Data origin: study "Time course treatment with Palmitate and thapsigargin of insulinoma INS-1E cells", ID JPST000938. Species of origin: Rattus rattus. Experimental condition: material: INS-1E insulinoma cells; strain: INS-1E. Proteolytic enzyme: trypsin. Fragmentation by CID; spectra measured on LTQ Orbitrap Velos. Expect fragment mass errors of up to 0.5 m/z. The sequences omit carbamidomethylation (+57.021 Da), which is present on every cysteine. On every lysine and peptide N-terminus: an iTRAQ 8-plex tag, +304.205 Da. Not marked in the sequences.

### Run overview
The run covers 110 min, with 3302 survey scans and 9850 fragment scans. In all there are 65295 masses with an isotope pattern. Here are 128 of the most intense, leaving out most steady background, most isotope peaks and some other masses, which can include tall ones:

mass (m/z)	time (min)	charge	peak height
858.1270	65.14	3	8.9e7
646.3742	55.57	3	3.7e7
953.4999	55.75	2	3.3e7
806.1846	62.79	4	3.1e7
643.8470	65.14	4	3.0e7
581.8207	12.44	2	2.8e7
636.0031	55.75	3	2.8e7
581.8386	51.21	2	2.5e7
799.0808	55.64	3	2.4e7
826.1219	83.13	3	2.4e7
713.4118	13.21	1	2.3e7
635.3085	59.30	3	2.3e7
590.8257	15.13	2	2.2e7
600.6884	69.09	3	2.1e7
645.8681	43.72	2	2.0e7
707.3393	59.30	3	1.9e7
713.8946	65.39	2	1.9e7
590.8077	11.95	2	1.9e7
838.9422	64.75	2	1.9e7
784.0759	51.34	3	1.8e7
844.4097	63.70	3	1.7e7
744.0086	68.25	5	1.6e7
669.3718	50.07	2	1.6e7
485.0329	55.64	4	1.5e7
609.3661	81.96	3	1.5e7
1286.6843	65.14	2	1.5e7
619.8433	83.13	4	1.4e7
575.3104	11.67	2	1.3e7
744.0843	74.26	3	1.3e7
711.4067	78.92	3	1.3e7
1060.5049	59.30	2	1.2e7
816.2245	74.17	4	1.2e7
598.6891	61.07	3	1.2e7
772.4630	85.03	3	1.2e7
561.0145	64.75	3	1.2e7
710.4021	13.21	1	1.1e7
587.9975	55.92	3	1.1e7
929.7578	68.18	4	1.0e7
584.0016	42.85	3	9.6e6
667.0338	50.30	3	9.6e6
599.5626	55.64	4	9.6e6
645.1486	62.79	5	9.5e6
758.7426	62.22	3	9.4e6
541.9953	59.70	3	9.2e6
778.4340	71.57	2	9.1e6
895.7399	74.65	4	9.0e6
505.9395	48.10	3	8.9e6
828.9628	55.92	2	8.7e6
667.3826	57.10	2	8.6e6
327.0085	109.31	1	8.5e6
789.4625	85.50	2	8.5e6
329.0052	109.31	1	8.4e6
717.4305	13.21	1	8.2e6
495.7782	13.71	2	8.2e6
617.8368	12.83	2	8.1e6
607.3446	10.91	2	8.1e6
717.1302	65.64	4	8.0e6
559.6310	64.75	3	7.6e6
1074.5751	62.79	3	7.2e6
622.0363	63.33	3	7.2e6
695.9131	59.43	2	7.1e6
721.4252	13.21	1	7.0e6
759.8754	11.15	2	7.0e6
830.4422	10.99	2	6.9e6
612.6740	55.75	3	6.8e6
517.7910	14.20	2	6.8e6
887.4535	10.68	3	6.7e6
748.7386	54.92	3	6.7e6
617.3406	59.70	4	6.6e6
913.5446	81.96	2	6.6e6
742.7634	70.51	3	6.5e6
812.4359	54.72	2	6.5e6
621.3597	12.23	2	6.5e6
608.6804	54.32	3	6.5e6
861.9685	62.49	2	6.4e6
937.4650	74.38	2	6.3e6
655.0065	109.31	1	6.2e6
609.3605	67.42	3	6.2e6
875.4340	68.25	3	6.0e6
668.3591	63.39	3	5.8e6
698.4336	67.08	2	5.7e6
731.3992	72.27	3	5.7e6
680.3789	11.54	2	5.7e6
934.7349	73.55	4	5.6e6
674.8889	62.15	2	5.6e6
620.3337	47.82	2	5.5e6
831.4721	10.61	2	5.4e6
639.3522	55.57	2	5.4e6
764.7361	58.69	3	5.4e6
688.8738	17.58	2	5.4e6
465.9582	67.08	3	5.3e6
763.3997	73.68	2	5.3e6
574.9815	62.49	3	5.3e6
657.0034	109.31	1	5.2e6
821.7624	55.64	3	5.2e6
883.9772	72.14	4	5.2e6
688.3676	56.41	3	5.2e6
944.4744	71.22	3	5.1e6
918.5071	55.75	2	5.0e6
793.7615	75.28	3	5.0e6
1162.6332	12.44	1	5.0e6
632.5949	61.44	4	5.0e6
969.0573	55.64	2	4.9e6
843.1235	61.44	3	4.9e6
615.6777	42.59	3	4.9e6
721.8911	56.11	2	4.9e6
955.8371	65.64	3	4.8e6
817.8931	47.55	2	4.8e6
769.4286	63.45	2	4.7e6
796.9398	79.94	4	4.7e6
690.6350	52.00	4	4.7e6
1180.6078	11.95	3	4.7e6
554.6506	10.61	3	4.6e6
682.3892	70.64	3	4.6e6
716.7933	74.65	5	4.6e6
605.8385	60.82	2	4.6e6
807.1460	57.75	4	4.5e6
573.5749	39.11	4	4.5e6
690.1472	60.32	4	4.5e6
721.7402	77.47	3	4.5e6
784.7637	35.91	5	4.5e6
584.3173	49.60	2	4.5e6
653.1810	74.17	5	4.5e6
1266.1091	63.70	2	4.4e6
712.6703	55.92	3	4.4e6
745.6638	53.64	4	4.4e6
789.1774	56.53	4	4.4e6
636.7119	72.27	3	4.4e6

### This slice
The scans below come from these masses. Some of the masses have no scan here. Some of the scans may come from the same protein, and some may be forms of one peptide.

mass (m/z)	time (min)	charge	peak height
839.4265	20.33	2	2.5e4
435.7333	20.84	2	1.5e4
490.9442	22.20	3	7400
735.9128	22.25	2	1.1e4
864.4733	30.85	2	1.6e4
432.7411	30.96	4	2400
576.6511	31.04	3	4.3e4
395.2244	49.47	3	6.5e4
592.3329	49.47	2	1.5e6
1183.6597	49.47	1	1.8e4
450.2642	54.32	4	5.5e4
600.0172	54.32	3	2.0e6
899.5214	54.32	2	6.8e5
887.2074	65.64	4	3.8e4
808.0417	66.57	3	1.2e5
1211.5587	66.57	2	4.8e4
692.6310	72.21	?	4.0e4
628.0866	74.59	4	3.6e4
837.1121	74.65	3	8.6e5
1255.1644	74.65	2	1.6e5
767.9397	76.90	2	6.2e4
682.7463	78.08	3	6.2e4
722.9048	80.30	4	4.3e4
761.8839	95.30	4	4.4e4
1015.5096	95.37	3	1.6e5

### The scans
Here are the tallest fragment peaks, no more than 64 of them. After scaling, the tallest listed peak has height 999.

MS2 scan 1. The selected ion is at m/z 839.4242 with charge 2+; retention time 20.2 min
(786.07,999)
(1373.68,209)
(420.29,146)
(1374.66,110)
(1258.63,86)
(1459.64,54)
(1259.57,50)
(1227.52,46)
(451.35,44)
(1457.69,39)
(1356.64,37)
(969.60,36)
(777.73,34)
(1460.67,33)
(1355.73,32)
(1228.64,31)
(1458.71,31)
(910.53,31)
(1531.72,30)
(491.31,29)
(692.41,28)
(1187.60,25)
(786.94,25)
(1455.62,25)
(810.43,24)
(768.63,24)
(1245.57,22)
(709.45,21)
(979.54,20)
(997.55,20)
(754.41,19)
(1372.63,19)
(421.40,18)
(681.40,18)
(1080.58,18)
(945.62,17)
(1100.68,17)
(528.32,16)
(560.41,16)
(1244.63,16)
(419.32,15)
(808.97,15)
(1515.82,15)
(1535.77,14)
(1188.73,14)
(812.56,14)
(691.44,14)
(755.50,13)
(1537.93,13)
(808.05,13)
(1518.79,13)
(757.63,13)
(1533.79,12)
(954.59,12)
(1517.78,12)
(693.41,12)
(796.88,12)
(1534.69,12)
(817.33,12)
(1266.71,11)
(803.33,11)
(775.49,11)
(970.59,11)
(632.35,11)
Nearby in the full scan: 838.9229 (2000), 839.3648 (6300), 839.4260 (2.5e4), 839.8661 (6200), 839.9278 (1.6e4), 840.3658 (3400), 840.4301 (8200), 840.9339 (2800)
Ion assignments: b1 (420.29) | b1 isotope (421.40) | y1 (451.35) | b2 (491.31) | b4 (692.41) | b4 isotope (693.41) | b5 (910.53) | y7 (1187.60) | y7 isotope (1188.73) | b8 (1227.52) | b8 isotope (1228.64) | y8 (1258.63) | y8 isotope (1259.57)
Proposed peptide: DASNW(+31.99)STEK
ID confidence: strong, 90%
Source protein: Activator of 90 kDa heat shock protein ATPase homolog 1 (Ahsa1, M0R811, Rattus norvegicus)

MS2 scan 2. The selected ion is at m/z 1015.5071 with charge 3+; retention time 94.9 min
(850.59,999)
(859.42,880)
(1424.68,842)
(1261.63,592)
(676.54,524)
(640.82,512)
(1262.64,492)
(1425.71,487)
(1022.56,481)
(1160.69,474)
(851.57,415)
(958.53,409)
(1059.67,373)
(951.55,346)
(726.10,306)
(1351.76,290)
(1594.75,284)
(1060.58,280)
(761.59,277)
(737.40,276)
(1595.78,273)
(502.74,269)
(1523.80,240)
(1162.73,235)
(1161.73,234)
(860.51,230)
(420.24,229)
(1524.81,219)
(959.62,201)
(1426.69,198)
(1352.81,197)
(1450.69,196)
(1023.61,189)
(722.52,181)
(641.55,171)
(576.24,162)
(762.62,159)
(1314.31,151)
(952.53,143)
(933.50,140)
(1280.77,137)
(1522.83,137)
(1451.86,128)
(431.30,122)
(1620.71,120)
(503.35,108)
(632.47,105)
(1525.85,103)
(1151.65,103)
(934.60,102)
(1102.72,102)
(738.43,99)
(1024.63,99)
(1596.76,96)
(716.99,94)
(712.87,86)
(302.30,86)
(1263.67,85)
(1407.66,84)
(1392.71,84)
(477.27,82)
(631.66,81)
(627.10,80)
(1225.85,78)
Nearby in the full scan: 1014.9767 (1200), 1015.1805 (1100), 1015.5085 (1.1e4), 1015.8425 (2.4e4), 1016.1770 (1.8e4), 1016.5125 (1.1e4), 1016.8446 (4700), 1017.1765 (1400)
Ion assignments: b1 (420.24) | b2 (477.27) | b9 2+ (640.82) | b10 2+ (676.54) | y11 2+ (712.87) | y5 (722.52) | b11 2+ (726.10) | b4 (737.40) | b4 isotope (738.43) | b12 2+ (761.59) | b5 (850.59) | b5 isotope (851.57) | y6 (859.42) | y6 isotope (860.51) | b6-H2O (933.50) | b6-H2O isotope (934.60) | b6 (951.55) | b6 isotope (952.53) | y7 (958.53) | y7 isotope (959.62) | b7 (1022.56) | b7 isotope (1023.61) | y8 (1059.67) | y8 isotope (1060.58) | b8 (1151.65) | y9 (1160.69) | y9 isotope (1161.73) | y10 (1261.63) | y10 isotope (1262.64) | b9 (1280.77) | b10 (1351.76) | b10 isotope (1352.81) | y11-NH3 (1407.66) | y11 (1424.68) | y11 isotope (1425.71) | b11 (1450.69) | b11 isotope (1451.86) | y12 (1523.80) | y12 isotope (1524.81) | y13 (1594.75) | y13 isotope (1595.78)
Proposed peptide: DGPYITAEEAVAVYTTTVHW(+31.99)LESR
ID confidence: strong, 85%
Lower-ranked matches: none of these (very weak, 15%)
Source protein: Pre-mRNA-processing-splicing factor 8 (Prpf8, G3V6H2, Rattus norvegicus)

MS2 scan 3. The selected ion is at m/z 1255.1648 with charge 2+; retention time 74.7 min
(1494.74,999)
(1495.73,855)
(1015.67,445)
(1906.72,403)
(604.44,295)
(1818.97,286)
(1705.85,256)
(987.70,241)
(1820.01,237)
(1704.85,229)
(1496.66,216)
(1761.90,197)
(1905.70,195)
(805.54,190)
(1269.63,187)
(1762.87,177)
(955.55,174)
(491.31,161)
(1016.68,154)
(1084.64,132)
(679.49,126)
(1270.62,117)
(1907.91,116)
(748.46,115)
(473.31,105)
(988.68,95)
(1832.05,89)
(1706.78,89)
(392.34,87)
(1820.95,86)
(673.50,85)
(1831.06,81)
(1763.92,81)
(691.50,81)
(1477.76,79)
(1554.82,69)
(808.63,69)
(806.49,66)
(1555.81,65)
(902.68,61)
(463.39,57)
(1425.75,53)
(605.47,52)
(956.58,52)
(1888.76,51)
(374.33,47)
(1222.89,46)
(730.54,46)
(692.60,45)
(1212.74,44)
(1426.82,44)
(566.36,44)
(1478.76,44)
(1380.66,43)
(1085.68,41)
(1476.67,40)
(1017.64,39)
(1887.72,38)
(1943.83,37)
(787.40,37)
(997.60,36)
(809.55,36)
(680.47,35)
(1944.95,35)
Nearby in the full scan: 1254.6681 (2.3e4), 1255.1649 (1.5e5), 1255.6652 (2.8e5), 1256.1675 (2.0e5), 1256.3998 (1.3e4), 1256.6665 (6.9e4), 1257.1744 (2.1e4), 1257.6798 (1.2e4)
Ion assignments: b1 (392.34) | a2 (463.39) | b2-H2O (473.31) | b2 (491.31) | y4 (566.36) | b3 (604.44) | b3 isotope (605.47) | b4-H2O (673.50) | y5 (679.49) | y5 isotope (680.47) | b4 (691.50) | b4 isotope (692.60) | b5-H2O (730.54) | b5 (748.46) | b6-H2O (787.40) | b6 (805.54) | b6 isotope (806.49) | y6 (808.63) | y6 isotope (809.55) | b7 (902.68) | y7 (955.55) | y7 isotope (956.58) | a8 (987.70) | b8-H2O (997.60) | b8 (1015.67) | b8 isotope (1016.68) | y8 (1084.64) | y8 isotope (1085.68) | b10-H2O (1222.89) | y10 (1269.63) | y10 isotope (1270.62) | y11-NH3 (1380.66) | b12 (1425.75) | b12 isotope (1426.82) | y12-H2O (1476.67) | y12-NH3 (1477.76) | y12-NH3 isotope (1478.76) | y12 (1494.74) | y12 isotope (1495.73) | b13 (1554.82) | b13 isotope (1555.81) | y14 (1704.85) | y14 isotope (1705.85) | y15 (1761.90) | y15 isotope (1762.87) | y16 (1818.97) | y16 isotope (1820.01) | b15 (1831.06) | b15 isotope (1832.05)
Proposed peptide: SVLSGGPLPQGQEFELYEVR
ID confidence: very strong, 99%
Source protein: Carbonic anhydrase-related protein (Ca8, Q5PPN4, Rattus norvegicus)

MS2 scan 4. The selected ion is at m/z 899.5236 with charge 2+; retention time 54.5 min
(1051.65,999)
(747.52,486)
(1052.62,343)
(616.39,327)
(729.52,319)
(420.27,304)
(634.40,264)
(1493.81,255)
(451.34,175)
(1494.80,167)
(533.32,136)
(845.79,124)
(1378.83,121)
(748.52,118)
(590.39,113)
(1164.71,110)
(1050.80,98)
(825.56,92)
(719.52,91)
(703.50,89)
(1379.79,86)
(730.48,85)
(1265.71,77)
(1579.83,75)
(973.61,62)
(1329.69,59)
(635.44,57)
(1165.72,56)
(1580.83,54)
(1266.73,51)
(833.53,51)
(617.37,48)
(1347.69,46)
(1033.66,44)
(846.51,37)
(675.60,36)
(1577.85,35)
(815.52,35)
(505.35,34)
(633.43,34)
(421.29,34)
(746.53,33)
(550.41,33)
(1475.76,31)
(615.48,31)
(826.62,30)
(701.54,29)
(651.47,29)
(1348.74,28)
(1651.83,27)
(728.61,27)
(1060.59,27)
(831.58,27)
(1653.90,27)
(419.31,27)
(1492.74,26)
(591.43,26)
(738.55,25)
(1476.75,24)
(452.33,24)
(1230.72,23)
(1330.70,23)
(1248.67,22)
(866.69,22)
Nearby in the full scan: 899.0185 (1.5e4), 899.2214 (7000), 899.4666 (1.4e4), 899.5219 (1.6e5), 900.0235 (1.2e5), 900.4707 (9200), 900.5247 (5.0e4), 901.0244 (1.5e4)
Ion assignments: b1 (420.27) | b1 isotope (421.29) | y1 (451.34) | y1 isotope (452.33) | a2 (505.35) | b2 (533.32) | y2 (550.41) | b3-H2O (616.39) | b3 (634.40) | b3 isotope (635.44) | y3 (651.47) | a4 (719.52) | b4-H2O (729.52) | b4-H2O isotope (730.48) | y4 (738.55) | b4 (747.52) | b4 isotope (748.52) | y5 (825.56) | b6 (973.61) | y7-H2O (1033.66) | y7 (1051.65) | y7 isotope (1052.62) | b7 (1060.59) | y8 (1164.71) | y8 isotope (1165.72) | b9-H2O (1230.72) | b9 (1248.67) | y9 (1265.71) | y9 isotope (1266.73) | b10-H2O (1329.69) | b10-H2O isotope (1330.70) | b10 (1347.69) | b10 isotope (1348.74) | y10 (1378.83) | y10 isotope (1379.79)
Proposed peptide: DLTIPESSTVK
ID confidence: very strong, 99%
Source protein: Cytokine-like nuclear factor N-PAC (Glyr1, Q5RKH0, Rattus norvegicus)

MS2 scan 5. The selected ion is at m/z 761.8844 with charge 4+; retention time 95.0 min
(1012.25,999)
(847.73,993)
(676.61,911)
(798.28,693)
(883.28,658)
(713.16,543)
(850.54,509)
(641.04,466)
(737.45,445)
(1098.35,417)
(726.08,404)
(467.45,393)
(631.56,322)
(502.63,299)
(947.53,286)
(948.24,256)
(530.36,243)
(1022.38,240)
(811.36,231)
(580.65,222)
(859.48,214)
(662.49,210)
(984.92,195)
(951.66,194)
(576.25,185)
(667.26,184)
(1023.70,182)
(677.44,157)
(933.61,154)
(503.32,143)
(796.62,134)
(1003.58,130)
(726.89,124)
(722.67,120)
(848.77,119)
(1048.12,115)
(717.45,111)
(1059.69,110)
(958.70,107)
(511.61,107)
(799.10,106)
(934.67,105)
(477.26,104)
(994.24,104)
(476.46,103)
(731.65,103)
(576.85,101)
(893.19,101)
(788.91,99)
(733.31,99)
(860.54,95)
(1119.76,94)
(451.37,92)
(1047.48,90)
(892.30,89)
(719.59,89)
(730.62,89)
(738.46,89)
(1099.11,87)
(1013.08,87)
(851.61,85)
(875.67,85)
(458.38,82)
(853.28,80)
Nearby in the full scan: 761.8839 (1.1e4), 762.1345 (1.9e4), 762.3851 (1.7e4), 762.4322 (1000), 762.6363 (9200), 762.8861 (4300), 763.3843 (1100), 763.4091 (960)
Same neutral mass as scan 2, in a different charge state and at about the same time. Shared peaks include that scan's b2, b4, b5, b6, b9 2+, y6, y8 and y11 2+.
Ion assignments: b2 (477.26) | y10 2+ (631.56) | b9 2+ (641.04) | y11 2+ (713.16) | b4 (737.45) | b4 isotope (738.46) | y13 2+ (798.28) | y14 2+ (847.73) | b5 (850.54) | b5 isotope (851.61) | y6 (859.48) | y6 isotope (860.54) | y15 2+ (883.28) | b6-H2O (933.61) | b6-H2O isotope (934.67) | y16 2+ (947.53) | b6 (951.66) | y17 2+ (1012.25) | y18 2+ (1047.48) | y8 (1059.69) | y19 2+ (1098.35)
Proposed peptide: DGPYITAEEAVAVYTTTVHW(+31.99)LESR
ID confidence: moderate, 80%
Lower-ranked matches: none of these (very weak, 20%)
Source protein: Pre-mRNA-processing-splicing factor 8 (Prpf8, G3V6H2, Rattus norvegicus), if the peptide is right

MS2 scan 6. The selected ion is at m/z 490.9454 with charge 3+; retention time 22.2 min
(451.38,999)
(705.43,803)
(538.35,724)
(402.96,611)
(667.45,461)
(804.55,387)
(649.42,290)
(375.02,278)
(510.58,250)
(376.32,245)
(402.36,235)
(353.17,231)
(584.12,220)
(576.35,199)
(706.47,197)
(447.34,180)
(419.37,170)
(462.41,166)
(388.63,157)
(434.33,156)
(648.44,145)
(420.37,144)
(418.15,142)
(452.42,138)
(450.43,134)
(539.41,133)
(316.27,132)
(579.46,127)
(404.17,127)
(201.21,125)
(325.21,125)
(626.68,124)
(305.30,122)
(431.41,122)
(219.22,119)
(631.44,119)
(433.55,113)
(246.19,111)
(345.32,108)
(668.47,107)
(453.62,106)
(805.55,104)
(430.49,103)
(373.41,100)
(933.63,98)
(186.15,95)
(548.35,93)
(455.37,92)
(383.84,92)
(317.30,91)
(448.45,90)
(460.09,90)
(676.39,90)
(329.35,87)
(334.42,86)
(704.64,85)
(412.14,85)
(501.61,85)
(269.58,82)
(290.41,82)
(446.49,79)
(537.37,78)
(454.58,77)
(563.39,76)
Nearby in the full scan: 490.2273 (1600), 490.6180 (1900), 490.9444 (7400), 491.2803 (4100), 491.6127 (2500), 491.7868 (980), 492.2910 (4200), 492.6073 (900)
Ion assignments: y3 2+ (334.42) | b4 2+ (353.17) | b1 (376.32) | y4 2+ (383.84) | b5 2+ (402.96) | a2 (419.37) | y1-NH3 (434.33) | b2 (447.34) | y1 (451.38) | y1 isotope (452.42) | y2 (538.35) | y2 isotope (539.41) | a3 or y7 2+ (548.35) | b3 (576.35) | y3-H2O (649.42) | y3 (667.45) | y3 isotope (668.47) | b4 (705.43) | b4 isotope (706.47) | b5 (804.55) | b5 isotope (805.55) | b6 (933.63)
Proposed peptide: AAEEVESK
ID confidence: very strong, 99%
Source protein: Coiled-coil-helix-coiled-coil-helix domain containing 3 (Chchd3, A0A8I6AD55, Rattus norvegicus)

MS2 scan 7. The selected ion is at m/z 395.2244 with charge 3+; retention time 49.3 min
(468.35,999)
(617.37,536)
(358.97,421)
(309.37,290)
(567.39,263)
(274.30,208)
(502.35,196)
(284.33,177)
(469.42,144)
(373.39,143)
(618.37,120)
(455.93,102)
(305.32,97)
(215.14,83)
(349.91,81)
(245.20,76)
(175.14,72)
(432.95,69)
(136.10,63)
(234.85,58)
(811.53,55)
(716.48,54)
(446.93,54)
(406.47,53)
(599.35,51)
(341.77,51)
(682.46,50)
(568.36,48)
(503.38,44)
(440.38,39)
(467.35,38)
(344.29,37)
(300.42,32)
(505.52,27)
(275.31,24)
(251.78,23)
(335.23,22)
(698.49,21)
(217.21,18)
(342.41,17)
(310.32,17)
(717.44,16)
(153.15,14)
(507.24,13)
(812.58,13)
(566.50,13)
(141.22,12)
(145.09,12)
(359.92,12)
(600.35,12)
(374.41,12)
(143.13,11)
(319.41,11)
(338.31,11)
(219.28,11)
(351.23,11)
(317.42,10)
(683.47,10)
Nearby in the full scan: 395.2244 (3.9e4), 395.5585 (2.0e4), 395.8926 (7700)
Ion assignments: immonium Y (136.10) | y1 (175.14) | y4 2+ (251.78) | y2 (274.30) | b2 2+ (284.33) | y5 2+ (309.37) | y6-H2O 2+ (349.91) | y6 2+ (358.97) | y3 (373.39) | y3 isotope (374.41) | b4 2+ (406.47) | a1 (440.38) | b5-H2O 2+ (446.93) | b5 2+ (455.93) | b1 (468.35) | b1 isotope (469.42) | y4 (502.35) | y4 isotope (503.38) | b6 2+ (505.52) | b2 (567.39) | b2 isotope (568.36) | y5-H2O (599.35) | y5-H2O isotope (600.35) | y5 (617.37) | y5 isotope (618.37) | b3 (682.46) | b3 isotope (683.47) | y6-H2O (698.49) | y6 (716.48) | y6 isotope (717.44) | b4 (811.53) | b4 isotope (812.58)
Proposed peptide: YVDEVVR
ID confidence: very strong, 99%
Source protein: Choline-phosphate cytidylyltransferase A (Pcyt1a, P19836, Rattus norvegicus)

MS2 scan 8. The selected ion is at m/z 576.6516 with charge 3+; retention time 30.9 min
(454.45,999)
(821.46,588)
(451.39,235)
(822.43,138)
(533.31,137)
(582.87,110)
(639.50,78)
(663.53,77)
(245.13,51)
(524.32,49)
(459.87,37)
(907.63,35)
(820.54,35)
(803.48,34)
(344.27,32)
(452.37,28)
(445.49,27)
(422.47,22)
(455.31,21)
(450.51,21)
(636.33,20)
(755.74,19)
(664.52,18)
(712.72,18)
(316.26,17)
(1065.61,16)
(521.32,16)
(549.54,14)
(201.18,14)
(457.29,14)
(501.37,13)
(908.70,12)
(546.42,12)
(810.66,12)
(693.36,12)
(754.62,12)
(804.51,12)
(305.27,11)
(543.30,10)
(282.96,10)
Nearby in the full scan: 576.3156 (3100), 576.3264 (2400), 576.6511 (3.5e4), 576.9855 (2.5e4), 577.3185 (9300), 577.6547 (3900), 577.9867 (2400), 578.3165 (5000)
Ion assignments: y5-H2O 2+ (445.49) | y1 (451.39) | y1 isotope (452.37) | y5 2+ (454.45) | b6 2+ (459.87) | b7-H2O 2+ (524.32) | b7 2+ (533.31) | b8 2+ (582.87) | b9 2+ (639.50) | y3 (663.53) | y3 isotope (664.52) | b5-H2O (803.48) | b5-H2O isotope (804.51) | b5 (821.46) | b5 isotope (822.43) | y5 (907.63) | y5 isotope (908.70)
Proposed peptide: SEDGQPM(+15.99)VLK
ID confidence: very strong, 99%
Source protein: Lysine-specific demethylase (Kdm3b, A0A8I5ZXX2, Rattus norvegicus)

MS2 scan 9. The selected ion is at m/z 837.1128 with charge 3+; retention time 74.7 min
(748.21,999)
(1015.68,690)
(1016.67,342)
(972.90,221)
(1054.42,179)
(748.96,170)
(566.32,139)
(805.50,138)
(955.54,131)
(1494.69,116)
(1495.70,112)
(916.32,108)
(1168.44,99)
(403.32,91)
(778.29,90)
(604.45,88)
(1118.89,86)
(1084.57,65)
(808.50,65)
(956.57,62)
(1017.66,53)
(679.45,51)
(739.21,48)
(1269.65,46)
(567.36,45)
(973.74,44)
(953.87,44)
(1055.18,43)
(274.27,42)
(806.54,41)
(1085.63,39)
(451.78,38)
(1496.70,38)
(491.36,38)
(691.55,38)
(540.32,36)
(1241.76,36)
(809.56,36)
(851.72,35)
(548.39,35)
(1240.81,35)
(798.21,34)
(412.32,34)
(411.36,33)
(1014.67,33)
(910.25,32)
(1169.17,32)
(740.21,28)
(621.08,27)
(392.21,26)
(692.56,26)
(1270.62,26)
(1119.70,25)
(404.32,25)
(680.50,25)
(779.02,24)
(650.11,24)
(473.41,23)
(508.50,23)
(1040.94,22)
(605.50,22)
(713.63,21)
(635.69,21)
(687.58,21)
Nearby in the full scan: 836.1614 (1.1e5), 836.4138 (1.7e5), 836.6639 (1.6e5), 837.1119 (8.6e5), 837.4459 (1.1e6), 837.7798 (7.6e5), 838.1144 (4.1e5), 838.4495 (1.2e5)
Same neutral mass as scan 3, at another charge and at about the same time. Shared peaks include scan 3's b8, y4, y5, y6, y7, y8, y10 and y12.
Ion assignments: y2 (274.27) | b1 (392.21) | y3 (403.32) | y3 isotope (404.32) | b2-H2O (473.41) | b2 (491.36) | y4-H2O (548.39) | y4 (566.32) | y4 isotope (567.36) | b3 (604.45) | b3 isotope (605.50) | b10 2+ (621.08) | y5 (679.45) | y5 isotope (680.50) | b4 (691.55) | b12 2+ (713.63) | y12 2+ (748.21) | b13 2+ (778.29) | b6 (805.50) | b6 isotope (806.54) | y6 (808.50) | y6 isotope (809.56) | b14 2+ (851.72) | y16 2+ (910.25) | b15 2+ (916.32) | y7 (955.54) | y7 isotope (956.57) | b16 2+ (972.90) | b8 (1015.68) | b8 isotope (1016.67) | b17 2+ (1054.42) | y8 (1084.57) | y8 isotope (1085.63) | b18 2+ (1118.89) | b19 2+ (1168.44) | b10 (1240.81) | y10 (1269.65) | y10 isotope (1270.62) | y12 (1494.69) | y12 isotope (1495.70)
Proposed peptide: SVLSGGPLPQGQEFELYEVR
ID confidence: very strong, 99%
Source protein: Carbonic anhydrase-related protein (Ca8, Q5PPN4, Rattus norvegicus)

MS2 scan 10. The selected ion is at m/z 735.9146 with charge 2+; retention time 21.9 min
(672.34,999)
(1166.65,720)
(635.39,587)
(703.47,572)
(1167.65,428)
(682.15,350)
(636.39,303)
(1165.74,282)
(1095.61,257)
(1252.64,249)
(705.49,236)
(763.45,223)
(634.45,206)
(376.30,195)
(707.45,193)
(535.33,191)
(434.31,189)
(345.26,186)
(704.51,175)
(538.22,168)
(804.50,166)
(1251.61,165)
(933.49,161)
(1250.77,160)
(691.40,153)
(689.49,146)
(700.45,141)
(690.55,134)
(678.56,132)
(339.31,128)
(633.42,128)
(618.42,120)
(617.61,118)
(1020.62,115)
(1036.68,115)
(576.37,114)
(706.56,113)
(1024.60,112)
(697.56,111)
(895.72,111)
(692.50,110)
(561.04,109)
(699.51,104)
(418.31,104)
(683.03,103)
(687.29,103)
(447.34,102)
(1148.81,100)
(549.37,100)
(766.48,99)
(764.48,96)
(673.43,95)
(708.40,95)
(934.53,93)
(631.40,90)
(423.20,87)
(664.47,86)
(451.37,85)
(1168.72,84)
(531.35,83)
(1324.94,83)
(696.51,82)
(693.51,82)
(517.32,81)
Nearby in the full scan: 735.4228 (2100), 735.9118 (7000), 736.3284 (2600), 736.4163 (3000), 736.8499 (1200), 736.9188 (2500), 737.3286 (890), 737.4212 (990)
Same neutral mass as scan 6, at another charge and at about the same time. The peaks in common include scan 6's b1, b2, b3, b4, b5, b6 and y1.
Ion assignments: b1 (376.30) | y1-NH3 (434.31) | b2 (447.34) | y1 (451.37) | b3 (576.37) | b4 (705.49) | b4 isotope (706.56) | y4 (766.48) | b5 (804.50) | b6 (933.49) | b6 isotope (934.53) | b7 (1020.62) | y6 (1024.60) | y7 (1095.61)
Proposed peptide: AAEEVESK
ID confidence: strong, 90%
Source protein: Coiled-coil-helix-coiled-coil-helix domain containing 3 (Chchd3, A0A8I6AD55, Rattus norvegicus)

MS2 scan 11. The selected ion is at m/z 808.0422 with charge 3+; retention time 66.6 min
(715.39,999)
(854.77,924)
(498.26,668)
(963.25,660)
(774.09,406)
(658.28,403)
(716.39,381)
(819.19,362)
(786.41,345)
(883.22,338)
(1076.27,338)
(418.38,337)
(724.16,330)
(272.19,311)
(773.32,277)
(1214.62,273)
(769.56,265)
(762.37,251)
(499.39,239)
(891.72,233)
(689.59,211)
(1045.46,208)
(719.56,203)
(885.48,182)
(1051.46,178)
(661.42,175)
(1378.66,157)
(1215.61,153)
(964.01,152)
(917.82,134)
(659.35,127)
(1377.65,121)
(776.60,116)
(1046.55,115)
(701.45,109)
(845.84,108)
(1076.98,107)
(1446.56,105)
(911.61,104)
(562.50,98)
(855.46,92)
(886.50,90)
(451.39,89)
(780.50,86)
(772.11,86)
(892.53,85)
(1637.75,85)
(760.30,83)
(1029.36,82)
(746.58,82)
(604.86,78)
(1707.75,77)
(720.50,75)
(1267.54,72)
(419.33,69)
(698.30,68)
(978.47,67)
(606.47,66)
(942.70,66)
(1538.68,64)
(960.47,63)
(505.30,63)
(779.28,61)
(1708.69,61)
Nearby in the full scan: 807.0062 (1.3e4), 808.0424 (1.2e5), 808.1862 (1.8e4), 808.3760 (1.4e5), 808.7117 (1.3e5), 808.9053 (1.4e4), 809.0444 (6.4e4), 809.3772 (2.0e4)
Ion assignments: y2 (272.19) | b1 (418.38) | b1 isotope (419.33) | y4 (498.26) | y4 isotope (499.39) | b2 (505.30) | y10 2+ (604.86) | b3 (606.47) | y5 (658.28) | y5 isotope (659.35) | b9 2+ (689.59) | y6-NH3 (698.30) | b4-H2O (701.45) | y6 (715.39) | y6 isotope (716.39) | b4 (719.56) | b4 isotope (720.50) | b10-H2O 2+ (760.30) | b10 2+ (769.56) | b5 (776.60) | y7 (786.41) | b11 2+ (819.19) | b12 2+ (854.77) | b13 2+ (883.22) | y8 (885.48) | y8 isotope (886.50) | b14 2+ (963.25) | y9 (1045.46) | y9 isotope (1046.55) | b7 (1051.46) | b16 2+ (1076.27) | b8 (1214.62) | b8 isotope (1215.61) | b9 (1377.65) | b12 (1707.75) | b12 isotope (1708.69)
Proposed peptide: ISTLGDCYYCVAGCPEPR
ID confidence: very strong, 99%
Source protein: Adenylate cyclase type 9 (Adcy9, M0R5U4, Rattus norvegicus)

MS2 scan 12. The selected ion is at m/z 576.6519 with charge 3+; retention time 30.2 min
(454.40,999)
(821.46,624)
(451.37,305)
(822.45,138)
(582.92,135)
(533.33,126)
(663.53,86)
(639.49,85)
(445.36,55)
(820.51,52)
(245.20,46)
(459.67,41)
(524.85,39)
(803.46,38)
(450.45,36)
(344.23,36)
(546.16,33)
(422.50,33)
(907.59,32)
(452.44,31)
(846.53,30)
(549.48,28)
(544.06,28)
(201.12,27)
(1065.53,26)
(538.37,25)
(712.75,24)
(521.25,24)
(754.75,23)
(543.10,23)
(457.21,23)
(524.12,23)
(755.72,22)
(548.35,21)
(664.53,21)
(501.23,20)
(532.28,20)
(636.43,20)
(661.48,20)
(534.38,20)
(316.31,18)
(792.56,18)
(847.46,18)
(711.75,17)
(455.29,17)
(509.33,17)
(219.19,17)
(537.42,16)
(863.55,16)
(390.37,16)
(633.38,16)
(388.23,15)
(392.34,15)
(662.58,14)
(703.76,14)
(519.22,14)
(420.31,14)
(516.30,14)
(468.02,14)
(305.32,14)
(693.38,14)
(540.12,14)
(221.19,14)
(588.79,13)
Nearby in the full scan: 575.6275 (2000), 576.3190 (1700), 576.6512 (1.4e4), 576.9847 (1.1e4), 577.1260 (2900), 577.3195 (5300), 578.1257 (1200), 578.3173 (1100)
Same precursor as scan 8. Recurring here: that scan's b6 2+, b7 2+, b8 2+, b9 2+, y1, y3, y5 and y5 2+.
Ion assignments: y1 (451.37) | y1 isotope (452.44) | y5 2+ (454.40) | b6 2+ (459.67) | b2 (521.25) | b7 2+ (533.33) | b8 2+ (582.92) | b3 (636.43) | b9 2+ (639.49) | y3 (663.53) | y3 isotope (664.53) | b5-H2O (803.46) | b5 (821.46) | b5 isotope (822.45) | y5 (907.59) | b7 (1065.53)
Proposed peptide: SEDGQPM(+15.99)VLK
ID confidence: very strong, 99%
Source protein: Lysine-specific demethylase (Kdm3b, A0A8I5ZXX2, Rattus norvegicus)

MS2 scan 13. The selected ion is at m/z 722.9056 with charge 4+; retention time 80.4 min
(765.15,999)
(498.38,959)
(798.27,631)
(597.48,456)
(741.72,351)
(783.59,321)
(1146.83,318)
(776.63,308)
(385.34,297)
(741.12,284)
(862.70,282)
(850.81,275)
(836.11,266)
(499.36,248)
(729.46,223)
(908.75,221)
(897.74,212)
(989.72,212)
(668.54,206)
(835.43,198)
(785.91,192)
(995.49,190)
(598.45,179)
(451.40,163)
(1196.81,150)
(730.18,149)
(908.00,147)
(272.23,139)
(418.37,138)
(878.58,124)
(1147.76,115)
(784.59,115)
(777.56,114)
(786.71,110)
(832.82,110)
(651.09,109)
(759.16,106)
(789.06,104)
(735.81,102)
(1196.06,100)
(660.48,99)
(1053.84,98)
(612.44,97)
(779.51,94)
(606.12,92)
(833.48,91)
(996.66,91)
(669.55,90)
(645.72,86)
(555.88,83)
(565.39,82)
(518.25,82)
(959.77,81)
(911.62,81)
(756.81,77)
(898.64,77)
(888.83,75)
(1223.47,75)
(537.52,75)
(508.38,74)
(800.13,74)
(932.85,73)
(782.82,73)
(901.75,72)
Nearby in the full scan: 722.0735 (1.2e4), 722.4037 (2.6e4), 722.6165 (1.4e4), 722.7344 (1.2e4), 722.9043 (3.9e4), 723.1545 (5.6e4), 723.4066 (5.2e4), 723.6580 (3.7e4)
Ion assignments: y2 (272.23) | y3 (385.34) | y4 (498.38) | y4 isotope (499.36) | y5 (597.48) | y5 isotope (598.45) | y11-H2O 2+ (651.09) | y6 (668.54) | y6 isotope (669.55) | b7 2+ (729.46) | b4 (779.51) | y7 (783.59) | y7 isotope (784.59) | b9 2+ (850.81) | b5 (878.58) | b10 2+ (908.00) | y8 (911.62) | y13 2+ (932.85) | b11 2+ (989.72) | b12 2+ (1053.84) | b14 2+ (1146.83) | b15 2+ (1196.06)
Proposed peptide: ETPFVFKLEDYQDAVIIPR
ID confidence: very strong, 99%
Source protein: Endoribonuclease Dicer (Dicer1, A6JER2, Rattus norvegicus)

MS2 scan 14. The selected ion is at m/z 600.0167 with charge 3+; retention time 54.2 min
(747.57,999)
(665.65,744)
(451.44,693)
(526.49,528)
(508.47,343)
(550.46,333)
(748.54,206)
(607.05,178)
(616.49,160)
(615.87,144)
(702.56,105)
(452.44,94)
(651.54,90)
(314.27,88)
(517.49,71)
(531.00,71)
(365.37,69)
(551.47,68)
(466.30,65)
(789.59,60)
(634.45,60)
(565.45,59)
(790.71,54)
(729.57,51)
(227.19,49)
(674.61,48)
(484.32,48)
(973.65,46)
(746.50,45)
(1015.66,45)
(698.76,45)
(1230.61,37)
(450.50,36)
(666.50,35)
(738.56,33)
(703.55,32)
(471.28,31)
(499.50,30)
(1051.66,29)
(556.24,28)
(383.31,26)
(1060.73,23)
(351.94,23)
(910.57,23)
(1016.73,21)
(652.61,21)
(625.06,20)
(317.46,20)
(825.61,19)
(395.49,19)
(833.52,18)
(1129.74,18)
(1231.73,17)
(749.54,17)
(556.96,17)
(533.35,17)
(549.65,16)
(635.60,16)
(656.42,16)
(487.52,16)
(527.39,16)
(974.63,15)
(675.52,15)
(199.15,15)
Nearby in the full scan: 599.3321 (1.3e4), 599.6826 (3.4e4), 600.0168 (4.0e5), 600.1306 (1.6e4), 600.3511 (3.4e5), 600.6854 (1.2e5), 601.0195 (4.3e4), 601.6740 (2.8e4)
Same neutral mass as scan 4, at another charge and at about the same time. Recurring here: that scan's b6, b7, y1, y2, y3, y4, y5 and y7.
Ion assignments: y1 (451.44) | y1 isotope (452.44) | y7-H2O 2+ (517.49) | y7 2+ (526.49) | b7 2+ (531.00) | y2 (550.46) | y2 isotope (551.47) | b8-H2O 2+ (565.45) | b9-H2O 2+ (615.87) | b3-H2O (616.49) | y3 (651.54) | y3 isotope (652.61) | b10-H2O 2+ (665.65) | b10 2+ (674.61) | b4-H2O (729.57) | y4 (738.56) | b4 (747.57) | b4 isotope (748.54) | y5 (825.61) | b6 (973.65) | b6 isotope (974.63) | y7 (1051.66) | b7 (1060.73)
Proposed peptide: DLTIPESSTVK
ID confidence: very strong, 99%
Source protein: Cytokine-like nuclear factor N-PAC (Glyr1, Q5RKH0, Rattus norvegicus)

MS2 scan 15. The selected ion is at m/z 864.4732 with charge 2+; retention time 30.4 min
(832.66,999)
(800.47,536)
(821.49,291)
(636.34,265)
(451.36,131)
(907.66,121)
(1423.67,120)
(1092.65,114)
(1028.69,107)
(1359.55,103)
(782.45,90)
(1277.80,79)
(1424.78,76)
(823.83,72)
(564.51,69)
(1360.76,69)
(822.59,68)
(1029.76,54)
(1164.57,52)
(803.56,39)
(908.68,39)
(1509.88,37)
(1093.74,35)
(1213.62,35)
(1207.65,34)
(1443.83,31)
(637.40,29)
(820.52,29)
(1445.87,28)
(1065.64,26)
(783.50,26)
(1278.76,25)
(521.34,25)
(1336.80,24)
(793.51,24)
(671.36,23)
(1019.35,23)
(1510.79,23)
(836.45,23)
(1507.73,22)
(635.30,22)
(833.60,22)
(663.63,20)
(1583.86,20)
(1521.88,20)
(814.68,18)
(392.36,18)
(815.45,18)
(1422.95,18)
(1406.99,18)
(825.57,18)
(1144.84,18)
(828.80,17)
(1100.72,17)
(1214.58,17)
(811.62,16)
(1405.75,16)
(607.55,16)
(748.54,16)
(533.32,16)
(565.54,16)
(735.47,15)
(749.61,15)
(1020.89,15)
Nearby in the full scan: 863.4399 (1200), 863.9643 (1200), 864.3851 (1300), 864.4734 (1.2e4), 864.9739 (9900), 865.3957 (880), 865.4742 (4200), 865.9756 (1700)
The same neutral mass as scan 8, at another charge and at about the same time. Recurring here: scan 8's b5, y1, y3 and y5.
Ion assignments: y1 (451.36) | b2 (521.34) | y2 (564.51) | y2 isotope (565.54) | b3 (636.34) | b3 isotope (637.40) | y3 (663.63) | b5-H2O (803.56) | b5 (821.49) | b5 isotope (822.59) | y5 (907.66) | y5 isotope (908.68) | b7 (1065.64) | y7 (1092.65) | y7 isotope (1093.74) | b8 (1164.57) | y8 (1207.65) | b9 (1277.80) | b9 isotope (1278.76) | y9 (1336.80)
Proposed peptide: SEDGQPM(+15.99)VLK
ID confidence: very strong, 99%
Source protein: Lysine-specific demethylase (Kdm3b, A0A8I5ZXX2, Rattus norvegicus)

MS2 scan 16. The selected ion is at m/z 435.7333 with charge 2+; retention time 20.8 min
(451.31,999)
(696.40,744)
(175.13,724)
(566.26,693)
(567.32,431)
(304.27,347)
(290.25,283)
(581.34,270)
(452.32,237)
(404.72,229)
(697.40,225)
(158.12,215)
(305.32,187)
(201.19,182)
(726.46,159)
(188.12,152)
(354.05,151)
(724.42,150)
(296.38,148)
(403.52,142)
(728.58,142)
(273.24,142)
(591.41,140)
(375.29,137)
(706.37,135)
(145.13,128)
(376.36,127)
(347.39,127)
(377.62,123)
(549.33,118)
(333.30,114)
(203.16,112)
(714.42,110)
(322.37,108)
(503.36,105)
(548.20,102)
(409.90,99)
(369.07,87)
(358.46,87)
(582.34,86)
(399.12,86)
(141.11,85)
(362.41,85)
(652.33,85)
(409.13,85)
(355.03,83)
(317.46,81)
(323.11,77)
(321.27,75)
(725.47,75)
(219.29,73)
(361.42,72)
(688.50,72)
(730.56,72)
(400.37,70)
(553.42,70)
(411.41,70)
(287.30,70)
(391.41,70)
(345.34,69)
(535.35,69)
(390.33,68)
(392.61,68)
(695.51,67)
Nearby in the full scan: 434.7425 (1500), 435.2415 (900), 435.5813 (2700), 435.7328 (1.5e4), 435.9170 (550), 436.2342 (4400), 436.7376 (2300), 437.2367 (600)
Ion assignments: -
Proposed peptide: no confident match

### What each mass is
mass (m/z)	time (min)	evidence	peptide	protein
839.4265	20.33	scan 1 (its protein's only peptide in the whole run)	DASNW(+31.99)STEK	Ahsa1 (rests on one peptide)
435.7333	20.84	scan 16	unknown	-
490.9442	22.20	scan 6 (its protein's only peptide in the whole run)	AAEEVESK	Chchd3 (rests on one peptide)
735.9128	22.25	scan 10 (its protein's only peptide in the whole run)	AAEEVESK	Chchd3 (rests on one peptide)
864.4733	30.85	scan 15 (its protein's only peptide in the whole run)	SEDGQPM(+15.99)VLK	Kdm3b (rests on one peptide)
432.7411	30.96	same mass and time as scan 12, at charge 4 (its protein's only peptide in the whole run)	SEDGQPM(+15.99)VLK	Kdm3b (rests on one peptide)
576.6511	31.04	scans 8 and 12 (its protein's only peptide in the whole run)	SEDGQPM(+15.99)VLK	Kdm3b (rests on one peptide)
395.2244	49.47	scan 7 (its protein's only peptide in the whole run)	YVDEVVR	Pcyt1a (rests on one peptide)
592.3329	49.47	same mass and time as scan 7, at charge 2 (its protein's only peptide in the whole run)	YVDEVVR	Pcyt1a (rests on one peptide)
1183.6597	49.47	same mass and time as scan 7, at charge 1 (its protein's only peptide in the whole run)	YVDEVVR	Pcyt1a (rests on one peptide)
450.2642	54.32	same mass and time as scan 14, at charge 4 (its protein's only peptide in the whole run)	DLTIPESSTVK	Glyr1 (rests on one peptide)
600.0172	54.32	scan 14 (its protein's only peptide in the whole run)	DLTIPESSTVK	Glyr1 (rests on one peptide)
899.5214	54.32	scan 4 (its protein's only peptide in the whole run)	DLTIPESSTVK	Glyr1 (rests on one peptide)
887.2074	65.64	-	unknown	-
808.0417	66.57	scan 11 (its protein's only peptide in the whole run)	ISTLGDCYYCVAGCPEPR	Adcy9 (rests on one peptide)
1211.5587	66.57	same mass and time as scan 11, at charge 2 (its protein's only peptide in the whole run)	ISTLGDCYYCVAGCPEPR	Adcy9 (rests on one peptide)
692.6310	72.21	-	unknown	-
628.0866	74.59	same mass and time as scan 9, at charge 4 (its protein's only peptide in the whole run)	SVLSGGPLPQGQEFELYEVR	Ca8 (rests on one peptide)
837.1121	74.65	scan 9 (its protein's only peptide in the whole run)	SVLSGGPLPQGQEFELYEVR	Ca8 (rests on one peptide)
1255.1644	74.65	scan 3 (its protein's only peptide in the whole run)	SVLSGGPLPQGQEFELYEVR	Ca8 (rests on one peptide)
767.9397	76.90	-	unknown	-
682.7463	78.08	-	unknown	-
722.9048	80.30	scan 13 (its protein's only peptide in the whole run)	ETPFVFKLEDYQDAVIIPR	Dicer1 (rests on one peptide)
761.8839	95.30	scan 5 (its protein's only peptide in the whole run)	DGPYITAEEAVAVYTTTVHW(+31.99)LESR (uncertain)	Prpf8, if the peptide is right (rests on one peptide)
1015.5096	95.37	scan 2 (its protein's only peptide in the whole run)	DGPYITAEEAVAVYTTTVHW(+31.99)LESR	Prpf8 (rests on one peptide)